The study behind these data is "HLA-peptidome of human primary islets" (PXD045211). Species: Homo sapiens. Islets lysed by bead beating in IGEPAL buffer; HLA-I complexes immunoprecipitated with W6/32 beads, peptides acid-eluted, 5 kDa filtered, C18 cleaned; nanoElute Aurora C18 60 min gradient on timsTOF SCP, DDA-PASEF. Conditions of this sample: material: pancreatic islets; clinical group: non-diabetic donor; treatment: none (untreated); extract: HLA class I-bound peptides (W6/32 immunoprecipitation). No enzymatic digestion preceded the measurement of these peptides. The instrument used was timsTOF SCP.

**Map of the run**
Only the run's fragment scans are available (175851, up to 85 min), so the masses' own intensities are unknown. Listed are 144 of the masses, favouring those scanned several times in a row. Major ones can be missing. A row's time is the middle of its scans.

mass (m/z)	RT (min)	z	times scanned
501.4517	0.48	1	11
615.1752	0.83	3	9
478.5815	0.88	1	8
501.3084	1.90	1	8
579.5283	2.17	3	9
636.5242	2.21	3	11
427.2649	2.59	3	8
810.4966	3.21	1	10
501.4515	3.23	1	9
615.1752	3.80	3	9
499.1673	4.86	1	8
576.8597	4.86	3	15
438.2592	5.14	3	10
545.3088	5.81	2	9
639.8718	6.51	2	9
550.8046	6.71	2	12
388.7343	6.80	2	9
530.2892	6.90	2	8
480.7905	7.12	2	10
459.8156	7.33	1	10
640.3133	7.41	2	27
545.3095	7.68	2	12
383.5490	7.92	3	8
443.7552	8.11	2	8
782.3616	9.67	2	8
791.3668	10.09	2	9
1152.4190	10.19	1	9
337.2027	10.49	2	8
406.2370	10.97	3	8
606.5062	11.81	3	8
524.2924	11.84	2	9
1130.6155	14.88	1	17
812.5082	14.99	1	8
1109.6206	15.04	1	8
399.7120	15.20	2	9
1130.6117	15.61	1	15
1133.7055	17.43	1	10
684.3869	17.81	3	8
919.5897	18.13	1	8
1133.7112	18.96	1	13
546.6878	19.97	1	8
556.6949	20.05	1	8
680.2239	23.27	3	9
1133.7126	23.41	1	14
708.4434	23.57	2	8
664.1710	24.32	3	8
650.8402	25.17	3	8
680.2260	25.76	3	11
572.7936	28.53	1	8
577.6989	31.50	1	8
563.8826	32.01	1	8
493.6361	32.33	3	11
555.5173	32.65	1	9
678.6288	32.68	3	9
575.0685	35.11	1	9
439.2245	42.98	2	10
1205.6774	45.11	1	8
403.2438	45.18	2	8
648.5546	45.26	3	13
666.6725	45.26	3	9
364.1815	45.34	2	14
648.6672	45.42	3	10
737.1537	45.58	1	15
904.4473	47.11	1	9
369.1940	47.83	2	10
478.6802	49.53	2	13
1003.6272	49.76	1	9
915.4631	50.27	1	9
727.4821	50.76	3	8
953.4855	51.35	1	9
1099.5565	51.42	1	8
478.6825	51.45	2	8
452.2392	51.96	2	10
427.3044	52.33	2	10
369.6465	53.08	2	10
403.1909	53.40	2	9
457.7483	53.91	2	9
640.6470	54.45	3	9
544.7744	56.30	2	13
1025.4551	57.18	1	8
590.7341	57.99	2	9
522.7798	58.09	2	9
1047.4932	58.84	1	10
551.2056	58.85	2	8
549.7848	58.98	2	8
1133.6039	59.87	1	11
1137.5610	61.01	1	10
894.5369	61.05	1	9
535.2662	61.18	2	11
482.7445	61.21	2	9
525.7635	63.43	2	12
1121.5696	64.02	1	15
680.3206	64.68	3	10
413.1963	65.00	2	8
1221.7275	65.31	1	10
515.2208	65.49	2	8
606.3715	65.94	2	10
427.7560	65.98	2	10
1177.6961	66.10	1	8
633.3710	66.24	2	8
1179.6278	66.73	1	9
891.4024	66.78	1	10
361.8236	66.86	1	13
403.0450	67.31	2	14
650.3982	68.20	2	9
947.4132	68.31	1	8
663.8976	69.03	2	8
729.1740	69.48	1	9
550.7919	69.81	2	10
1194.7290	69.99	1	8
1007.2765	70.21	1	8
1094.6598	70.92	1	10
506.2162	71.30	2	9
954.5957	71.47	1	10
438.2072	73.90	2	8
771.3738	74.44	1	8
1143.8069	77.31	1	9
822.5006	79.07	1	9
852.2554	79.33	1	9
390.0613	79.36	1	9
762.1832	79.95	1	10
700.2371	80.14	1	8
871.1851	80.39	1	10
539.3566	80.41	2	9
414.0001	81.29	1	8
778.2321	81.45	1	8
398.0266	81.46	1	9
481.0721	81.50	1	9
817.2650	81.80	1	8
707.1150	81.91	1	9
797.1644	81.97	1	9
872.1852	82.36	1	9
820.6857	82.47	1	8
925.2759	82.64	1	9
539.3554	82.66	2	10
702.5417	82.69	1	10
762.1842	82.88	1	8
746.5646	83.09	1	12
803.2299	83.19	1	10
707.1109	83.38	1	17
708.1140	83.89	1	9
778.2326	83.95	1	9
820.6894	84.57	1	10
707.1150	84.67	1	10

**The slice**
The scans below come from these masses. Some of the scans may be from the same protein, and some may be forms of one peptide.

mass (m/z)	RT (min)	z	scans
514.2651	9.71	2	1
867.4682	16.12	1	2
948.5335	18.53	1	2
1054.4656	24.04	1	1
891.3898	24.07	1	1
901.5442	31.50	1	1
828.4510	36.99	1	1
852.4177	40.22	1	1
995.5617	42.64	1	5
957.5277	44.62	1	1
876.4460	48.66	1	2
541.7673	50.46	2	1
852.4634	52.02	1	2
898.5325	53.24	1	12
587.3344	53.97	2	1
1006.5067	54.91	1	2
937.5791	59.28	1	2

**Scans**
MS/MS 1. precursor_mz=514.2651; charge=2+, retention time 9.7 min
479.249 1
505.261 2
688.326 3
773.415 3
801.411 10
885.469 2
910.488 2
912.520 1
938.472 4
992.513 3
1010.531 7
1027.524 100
Ions assigned: 688.33 -> b6, 801.41 -> b7 +L, 938.47 -> b8 +H, 773.42 -> a7, 505.26 -> parent-H2O++, 1027.52 -> parent
Best hit: RTTEEALHA [very likely, 90%]

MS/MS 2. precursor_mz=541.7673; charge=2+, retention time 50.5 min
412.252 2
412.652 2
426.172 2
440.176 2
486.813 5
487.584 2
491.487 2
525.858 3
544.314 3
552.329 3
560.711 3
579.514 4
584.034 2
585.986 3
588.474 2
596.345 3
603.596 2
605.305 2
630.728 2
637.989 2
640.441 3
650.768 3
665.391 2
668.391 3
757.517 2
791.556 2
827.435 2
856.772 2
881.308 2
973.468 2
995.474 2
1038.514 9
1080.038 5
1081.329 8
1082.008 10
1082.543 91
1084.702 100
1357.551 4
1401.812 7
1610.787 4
Ions assigned: no ion series assigned
Best hit: unassigned

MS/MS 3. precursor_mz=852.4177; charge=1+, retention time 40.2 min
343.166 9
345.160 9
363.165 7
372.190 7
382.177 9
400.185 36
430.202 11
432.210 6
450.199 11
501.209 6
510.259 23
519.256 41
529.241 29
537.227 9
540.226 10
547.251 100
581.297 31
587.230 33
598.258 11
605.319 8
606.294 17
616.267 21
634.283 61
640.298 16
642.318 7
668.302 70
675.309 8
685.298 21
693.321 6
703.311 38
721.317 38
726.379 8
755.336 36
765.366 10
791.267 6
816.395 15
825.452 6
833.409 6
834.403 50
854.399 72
Ions assigned: 510.26 -> y5, 581.30 -> y6 +A, 765.37 -> y8 +PS, 343.17 -> b4, 400.19 -> b5 +G, 547.25 -> b6 +F, 634.28 -> b7 +S, 721.32 -> b8 +S, 382.18 -> b5-H2O, 529.24 -> b6-H2O, 616.27 -> b7-H2O, 703.31 -> b8-H2O, 372.19 -> a5, 519.26 -> a6, 606.29 -> a7, 693.32 -> a8, 834.40 -> parent-H2O, 363.17 -> internal SAGF
Best hit: SPSAGFSSL [near certain, 99%]

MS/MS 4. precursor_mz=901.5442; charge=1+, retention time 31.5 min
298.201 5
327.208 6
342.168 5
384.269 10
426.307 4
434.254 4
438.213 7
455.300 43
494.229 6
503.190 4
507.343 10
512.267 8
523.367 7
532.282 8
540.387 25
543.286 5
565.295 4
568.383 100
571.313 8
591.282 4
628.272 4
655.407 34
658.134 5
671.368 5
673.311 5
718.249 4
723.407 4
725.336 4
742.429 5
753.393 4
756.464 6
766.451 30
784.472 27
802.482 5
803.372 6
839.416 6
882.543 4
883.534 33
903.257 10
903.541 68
Ions assigned: 384.27 -> b4, 455.30 -> b5 +A, 568.38 -> b6 +I, 655.41 -> b7 +S, 784.47 -> b8 +E, 571.31 -> y6-H2O, 766.45 -> b8-H2O, 540.39 -> a6, 756.46 -> a8, 883.53 -> parent-H2O, 327.21 -> internal LAAA
Best hit: KLAAAISEV [near certain, 99%]

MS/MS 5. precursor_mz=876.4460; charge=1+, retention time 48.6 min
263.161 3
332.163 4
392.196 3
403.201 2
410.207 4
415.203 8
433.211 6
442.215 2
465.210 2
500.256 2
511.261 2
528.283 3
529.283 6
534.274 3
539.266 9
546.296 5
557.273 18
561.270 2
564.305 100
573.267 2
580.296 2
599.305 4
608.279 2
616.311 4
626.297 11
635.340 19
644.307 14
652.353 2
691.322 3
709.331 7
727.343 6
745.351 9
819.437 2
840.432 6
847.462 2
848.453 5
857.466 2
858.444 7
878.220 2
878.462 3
Ions assigned: 564.31 -> y5, 635.34 -> y6 +A, 819.44 -> y8 +PS, 410.21 -> b5, 557.27 -> b6 +F, 644.31 -> b7 +S, 745.35 -> b8 +T, 546.30 -> y5-H2O, 392.20 -> b5-H2O, 539.27 -> b6-H2O, 626.30 -> b7-H2O, 727.34 -> b8-H2O, 529.28 -> a6, 616.31 -> a7, 858.44 -> parent-H2O, 332.16 -> internal PFS, 403.20 -> internal SAPF, 433.21 -> internal PFST, 500.26 -> internal PSAPF
Best hit: GPSAPFSTL [near certain, 99%]

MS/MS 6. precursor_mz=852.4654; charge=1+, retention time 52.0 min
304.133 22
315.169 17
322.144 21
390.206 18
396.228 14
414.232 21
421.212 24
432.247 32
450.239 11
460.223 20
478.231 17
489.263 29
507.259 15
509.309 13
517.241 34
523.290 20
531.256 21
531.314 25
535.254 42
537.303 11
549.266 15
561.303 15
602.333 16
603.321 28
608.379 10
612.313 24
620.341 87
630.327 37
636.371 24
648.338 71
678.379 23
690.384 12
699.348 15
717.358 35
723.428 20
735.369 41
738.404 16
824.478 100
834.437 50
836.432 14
Ions assigned: 432.25 -> y5, 531.31 -> y6 +V, 678.38 -> y7 +F, 322.14 -> b3 +SSF, 421.21 -> b4 +V, 478.23 -> b5 +G, 535.25 -> b6 +G, 648.34 -> b7 +L, 735.37 -> b8 +S, 414.23 -> y5-H2O, 460.22 -> b5-H2O, 517.24 -> b6-H2O, 630.33 -> b7-H2O, 717.36 -> b8-H2O, 450.24 -> a5, 507.26 -> a6, 620.34 -> a7, 834.44 -> parent-H2O, 315.17 -> internal GGLS
Best hit: SSFVGGLSV [very likely, 90%]

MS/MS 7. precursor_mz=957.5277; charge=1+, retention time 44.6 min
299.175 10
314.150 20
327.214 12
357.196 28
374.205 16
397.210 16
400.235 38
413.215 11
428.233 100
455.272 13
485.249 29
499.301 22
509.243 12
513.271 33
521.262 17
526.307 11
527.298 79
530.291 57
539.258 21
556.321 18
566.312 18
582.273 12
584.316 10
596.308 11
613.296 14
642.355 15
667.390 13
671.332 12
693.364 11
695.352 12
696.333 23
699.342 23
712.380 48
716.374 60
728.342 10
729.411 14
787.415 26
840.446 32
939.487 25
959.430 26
Ions assigned: 374.21 -> y3 +QQV, 530.29 -> y5 +VG, 716.37 -> y6 +W, 787.42 -> y7 +A, 428.23 -> b4, 527.30 -> b5 +V, 584.32 -> b6 +G, 712.38 -> b7 +Q, 840.45 -> b8 +Q, 413.22 -> y4-H2O, 513.27 -> y5-NH3, 699.34 -> y6-NH3, 566.31 -> b6-H2O, 695.35 -> b7-NH3, 400.24 -> a4, 499.30 -> a5, 556.32 -> a6, 939.49 -> parent-H2O, 314.15 -> internal GQQ, 357.20 -> internal VAW
Best hit: AVAWVGQQV [near certain, 99%]

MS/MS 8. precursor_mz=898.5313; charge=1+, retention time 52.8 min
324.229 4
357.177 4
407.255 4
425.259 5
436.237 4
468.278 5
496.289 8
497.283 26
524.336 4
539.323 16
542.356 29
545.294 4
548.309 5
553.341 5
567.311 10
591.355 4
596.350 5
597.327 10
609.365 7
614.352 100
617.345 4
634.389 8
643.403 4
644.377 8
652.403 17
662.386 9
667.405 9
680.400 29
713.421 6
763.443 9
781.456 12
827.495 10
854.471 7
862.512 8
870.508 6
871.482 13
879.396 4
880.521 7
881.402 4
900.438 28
Ions assigned: 542.36 -> y5, 643.40 -> y6 +T, 827.50 -> y8 +PS, 357.18 -> b4, 567.31 -> b6 +PL, 680.40 -> b7 +L, 781.46 -> b8 +T, 662.39 -> b7-H2O, 763.44 -> b8-H2O, 880.52 -> parent-H2O, 324.23 -> internal PLL, 609.37 -> internal PSTPLL
Best hit: APSTPLLTV [near certain, 98%]
Probable second peptide in the scan: ALVPGTIQV, 1+, precursor 897.55. Ions: 539.32 -> b6, 614.35 -> y6, 652.40 -> b7, 713.42 -> y7

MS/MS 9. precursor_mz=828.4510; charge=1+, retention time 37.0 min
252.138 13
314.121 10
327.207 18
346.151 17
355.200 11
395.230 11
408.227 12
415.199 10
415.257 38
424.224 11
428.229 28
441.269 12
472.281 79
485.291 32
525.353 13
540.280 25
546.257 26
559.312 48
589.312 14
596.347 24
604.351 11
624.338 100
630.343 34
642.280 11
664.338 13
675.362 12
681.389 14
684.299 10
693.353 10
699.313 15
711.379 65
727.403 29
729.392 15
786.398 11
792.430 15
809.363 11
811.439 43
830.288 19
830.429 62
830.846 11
Ions assigned: 415.26 -> y4, 472.28 -> y5 +G, 559.31 -> y6 +S, 630.34 -> y7 +A, 727.40 -> y8 +P, 624.34 -> b7, 711.38 -> b8 +S, 693.35 -> b8-H2O, 596.35 -> a7, 355.20 -> internal SGPL
Best hit: TPASGPLSV [near certain, 99%]

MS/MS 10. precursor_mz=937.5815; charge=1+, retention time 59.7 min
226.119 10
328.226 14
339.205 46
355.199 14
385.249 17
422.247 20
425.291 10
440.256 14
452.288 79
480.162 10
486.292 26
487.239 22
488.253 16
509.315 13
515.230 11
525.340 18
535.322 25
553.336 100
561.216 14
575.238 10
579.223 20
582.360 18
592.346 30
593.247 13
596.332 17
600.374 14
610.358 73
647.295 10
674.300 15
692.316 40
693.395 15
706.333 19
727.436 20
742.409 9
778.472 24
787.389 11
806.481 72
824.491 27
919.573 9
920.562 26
Ions assigned: 328.23 -> y3 +PVL, 385.25 -> y4 +G, 486.29 -> y5 +T, 727.44 -> y7 +QL, 824.49 -> y8 +P, 339.21 -> b3 +LPQ, 452.29 -> b4 +L, 553.34 -> b5 +T, 610.36 -> b6 +G, 806.48 -> b8 +PV, 535.32 -> b5-H2O, 592.35 -> b6-H2O, 525.34 -> a5, 582.36 -> a6, 919.57 -> parent-H2O, 226.12 -> internal PQ, 355.20 -> internal TGPV, 440.26 -> internal PQLT
Best hit: LPQLTGPVL [near certain, 99%]

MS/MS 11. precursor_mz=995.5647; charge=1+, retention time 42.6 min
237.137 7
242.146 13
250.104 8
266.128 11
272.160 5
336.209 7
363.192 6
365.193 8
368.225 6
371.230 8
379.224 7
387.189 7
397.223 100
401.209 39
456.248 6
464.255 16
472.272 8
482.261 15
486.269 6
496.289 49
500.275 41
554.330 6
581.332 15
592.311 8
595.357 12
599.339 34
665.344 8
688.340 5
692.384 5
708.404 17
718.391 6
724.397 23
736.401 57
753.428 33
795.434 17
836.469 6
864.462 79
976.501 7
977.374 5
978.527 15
Ions assigned: 397.22 -> y3 +HQL, 496.29 -> y4 +V, 595.36 -> y5 +V, 724.40 -> y6 +E, 795.43 -> y7 +A, 272.16 -> b3 +SIA, 401.21 -> b4 +E, 500.28 -> b5 +V, 599.34 -> b6 +V, 736.40 -> b7 +H, 864.46 -> b8 +Q, 242.15 -> y2-H2O, 482.26 -> b5-H2O, 581.33 -> b6-H2O, 718.39 -> b7-H2O, 472.27 -> a5, 708.40 -> a7, 836.47 -> a8, 978.53 -> parent-NH3, 237.14 -> internal VH, 266.13 -> internal HQ, 336.21 -> internal VVH, 365.19 -> internal VHQ
Best hit: SIAEVVHQL [near certain, 99%]

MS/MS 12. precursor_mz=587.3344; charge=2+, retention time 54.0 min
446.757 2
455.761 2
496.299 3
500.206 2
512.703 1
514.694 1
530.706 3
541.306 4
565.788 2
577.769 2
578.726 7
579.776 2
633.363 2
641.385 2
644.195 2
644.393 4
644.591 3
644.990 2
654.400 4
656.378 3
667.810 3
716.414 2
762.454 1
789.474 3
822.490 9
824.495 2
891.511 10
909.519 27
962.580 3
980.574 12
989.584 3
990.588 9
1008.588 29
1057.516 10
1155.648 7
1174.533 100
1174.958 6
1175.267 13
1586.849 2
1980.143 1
Ions assigned: 633.36 -> y6, 789.47 -> y7 +R, 989.58 -> y9 +SI, 541.31 -> b5, 654.40 -> b6 +L, 822.49 -> b8 +PA, 909.52 -> b9 +S, 1008.59 -> b10 +V, 891.51 -> b9-H2O, 446.76 -> b9-NH3++, 990.59 -> b10-H2O
Best hit: SPSIRLPASVF [near certain, 99%]

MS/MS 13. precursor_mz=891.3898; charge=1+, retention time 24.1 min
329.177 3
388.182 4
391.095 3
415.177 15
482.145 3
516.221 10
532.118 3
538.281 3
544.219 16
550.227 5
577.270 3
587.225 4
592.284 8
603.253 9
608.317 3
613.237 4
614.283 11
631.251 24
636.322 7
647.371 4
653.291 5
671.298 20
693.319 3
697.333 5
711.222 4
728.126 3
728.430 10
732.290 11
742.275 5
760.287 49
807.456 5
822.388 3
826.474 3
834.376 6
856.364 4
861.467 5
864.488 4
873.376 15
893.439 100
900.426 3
Ions assigned: 614.28 -> y5, 671.30 -> y6 +G, 834.38 -> y7 +Y, 415.18 -> b4, 544.22 -> b5 +E, 631.25 -> b6 +S, 760.29 -> b7 +E, 653.29 -> y6-H2O, 613.24 -> b6-H2O, 742.28 -> b7-H2O, 516.22 -> a5, 603.25 -> a6, 732.29 -> a7, 873.38 -> parent-H2O
Best hit: GYGHESEL [near certain, 99%]

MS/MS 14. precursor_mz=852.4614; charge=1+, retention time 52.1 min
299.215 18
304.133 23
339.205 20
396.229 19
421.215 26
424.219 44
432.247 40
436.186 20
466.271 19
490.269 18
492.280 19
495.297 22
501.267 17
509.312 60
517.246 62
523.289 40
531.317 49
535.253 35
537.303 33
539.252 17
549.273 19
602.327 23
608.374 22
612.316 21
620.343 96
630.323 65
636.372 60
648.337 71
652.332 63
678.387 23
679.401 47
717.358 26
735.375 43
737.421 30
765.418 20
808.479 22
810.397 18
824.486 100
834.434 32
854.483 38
The same precursor as scan 6 and at about the same time. Recurring here: that scan's b4, b6, b7, b8, y5, y6 and y7.
Ions assigned: 432.25 -> y5, 531.32 -> y6 +V, 678.39 -> y7 +F, 765.42 -> y8 +S, 421.22 -> b4, 535.25 -> b6 +GG, 648.34 -> b7 +L, 735.38 -> b8 +S, 517.25 -> b6-H2O, 630.32 -> b7-H2O, 717.36 -> b8-H2O, 620.34 -> a7, 834.43 -> parent-H2O
Best hit: SSFVGGLSV [near certain, 99%]

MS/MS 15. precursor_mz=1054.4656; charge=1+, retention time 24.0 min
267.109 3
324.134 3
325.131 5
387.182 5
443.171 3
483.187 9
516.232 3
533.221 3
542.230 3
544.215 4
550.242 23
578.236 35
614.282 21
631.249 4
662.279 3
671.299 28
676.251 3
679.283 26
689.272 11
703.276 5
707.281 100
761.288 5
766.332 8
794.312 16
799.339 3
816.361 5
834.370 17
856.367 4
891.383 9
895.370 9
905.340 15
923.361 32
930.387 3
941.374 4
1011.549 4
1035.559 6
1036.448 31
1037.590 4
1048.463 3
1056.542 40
Relative to scan 13, the neutral mass is about 163.08 Da heavier. Shared peaks include that scan's y5, y6 and y7. Moved by the same mass: that scan's b5 to 707.28 (b6 here), b6 to 794.31 (b7 here), b7 to 923.36 (b8 here).
Ions assigned: 614.28 -> y5, 671.30 -> y6 +G, 834.37 -> y7 +Y, 891.38 -> y8 +G, 578.24 -> b5, 707.28 -> b6 +E, 794.31 -> b7 +S, 923.36 -> b8 +E, 816.36 -> y7-H2O, 689.27 -> b6-H2O, 905.34 -> b8-H2O, 550.24 -> a5, 679.28 -> a6, 895.37 -> a8, 1036.45 -> parent-H2O, 267.11 -> internal HE, 324.13 -> internal GHE, 483.19 -> internal HESE
Best hit: YGYGHESEL [near certain, 99%]

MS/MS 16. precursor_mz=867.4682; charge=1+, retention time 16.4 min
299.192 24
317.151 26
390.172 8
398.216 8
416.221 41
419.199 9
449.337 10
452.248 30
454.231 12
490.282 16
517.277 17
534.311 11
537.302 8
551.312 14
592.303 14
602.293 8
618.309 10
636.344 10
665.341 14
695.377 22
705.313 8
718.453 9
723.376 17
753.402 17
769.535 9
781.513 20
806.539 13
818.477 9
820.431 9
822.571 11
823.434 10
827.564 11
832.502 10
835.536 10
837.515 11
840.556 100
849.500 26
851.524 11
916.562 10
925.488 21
Ions assigned: 452.25 -> y4, 551.31 -> y5 +V, 695.38 -> y7 +GS, 317.15 -> b4, 416.22 -> b5 +V, 534.31 -> y5-NH3, 398.22 -> b5-H2O
Best hit: ATGSVFTGK [very likely, 90%]

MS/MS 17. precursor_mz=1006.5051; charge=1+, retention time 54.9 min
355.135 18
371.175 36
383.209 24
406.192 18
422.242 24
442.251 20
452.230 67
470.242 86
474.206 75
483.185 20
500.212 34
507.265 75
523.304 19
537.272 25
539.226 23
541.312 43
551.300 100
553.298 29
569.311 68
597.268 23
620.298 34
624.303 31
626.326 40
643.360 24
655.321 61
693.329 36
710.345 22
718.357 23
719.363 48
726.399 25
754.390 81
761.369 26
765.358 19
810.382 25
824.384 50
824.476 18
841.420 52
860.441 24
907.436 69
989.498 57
Ions assigned: 537.27 -> y5, 624.30 -> y6 +S, 810.38 -> y7 +W, 907.44 -> y8 +P, 383.21 -> b3 +VPW, 470.24 -> b4 +S, 569.31 -> b5 +V, 626.33 -> b6 +G, 754.39 -> b7 +Q, 841.42 -> b8 +S, 452.23 -> b4-H2O, 551.30 -> b5-H2O, 442.25 -> a4, 541.31 -> a5, 726.40 -> a7, 371.18 -> internal PWS, 655.32 -> internal PWSVGQ
Best hit: VPWSVGQSF [near certain, 99%]

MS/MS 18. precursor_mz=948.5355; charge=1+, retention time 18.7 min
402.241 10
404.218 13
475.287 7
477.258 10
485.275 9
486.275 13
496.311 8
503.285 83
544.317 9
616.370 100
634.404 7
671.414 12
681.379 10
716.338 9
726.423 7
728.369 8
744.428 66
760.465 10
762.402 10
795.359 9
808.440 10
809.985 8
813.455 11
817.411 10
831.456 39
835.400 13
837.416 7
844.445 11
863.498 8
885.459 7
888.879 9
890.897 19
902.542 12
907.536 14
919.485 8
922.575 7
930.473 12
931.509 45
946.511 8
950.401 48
Ions assigned: 760.47 -> y7, 404.22 -> b4, 503.29 -> b5 +V, 616.37 -> b6 +I, 744.43 -> b7 +Q, 831.46 -> b8 +S, 485.28 -> b5-H2O, 726.42 -> b7-H2O, 813.46 -> b8-H2O, 475.29 -> a5, 931.51 -> parent-NH3, 402.24 -> internal SSKV
Best hit: TSSKVIQSV [near certain, 99%]

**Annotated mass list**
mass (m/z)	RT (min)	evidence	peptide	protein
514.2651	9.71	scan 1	RTTEEALHA	NDUFA13
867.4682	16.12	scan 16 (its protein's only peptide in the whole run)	ATGSVFTGK	L3HYPDH (rests on one peptide)
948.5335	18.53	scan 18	TSSKVIQSV	GAK
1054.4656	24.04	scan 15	YGYGHESEL	RBM4
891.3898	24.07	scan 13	GYGHESEL	RBM4
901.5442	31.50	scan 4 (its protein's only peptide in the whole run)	KLAAAISEV	CAST (rests on one peptide)
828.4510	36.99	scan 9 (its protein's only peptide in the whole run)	TPASGPLSV	AFF1 (rests on one peptide)
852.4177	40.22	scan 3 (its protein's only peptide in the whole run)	SPSAGFSSL	RPS6KL1 (rests on one peptide)
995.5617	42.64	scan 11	SIAEVVHQL	GAK
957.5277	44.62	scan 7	AVAWVGQQV	ARL6IP1
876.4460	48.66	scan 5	GPSAPFSTL	KDM5C
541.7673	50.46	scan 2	not assigned	-
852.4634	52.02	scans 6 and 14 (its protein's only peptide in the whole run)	SSFVGGLSV	CERS4 (rests on one peptide)
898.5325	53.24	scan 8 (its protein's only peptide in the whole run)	APSTPLLTV	EIF2A (rests on one peptide)
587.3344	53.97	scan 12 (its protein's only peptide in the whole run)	SPSIRLPASVF	DOP1B (rests on one peptide)
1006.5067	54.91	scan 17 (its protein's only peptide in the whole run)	VPWSVGQSF	CTTNBP2 (rests on one peptide)
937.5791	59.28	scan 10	LPQLTGPVL	KDM5C (or a close relative)

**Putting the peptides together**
- Scans 5 and 10: 2 peptides of Lysine-specific demethylase 5C (KDM5C, P41229). These scans cover residues 1381-1389 and 1535-1543 of its 1560 residues. 1 of the peptides could also come from a close relative.
- Scans 11 and 18: 2 peptides of Cyclin-G-associated kinase (GAK, O14976). These scans cover residues 305-313 and 392-400 of its 1311 residues.
- Scans 13 and 15: 2 peptides of RNA-binding protein 4 (RBM4, Q9BWF3). These scans cover residues 325-333 of its 364 residues.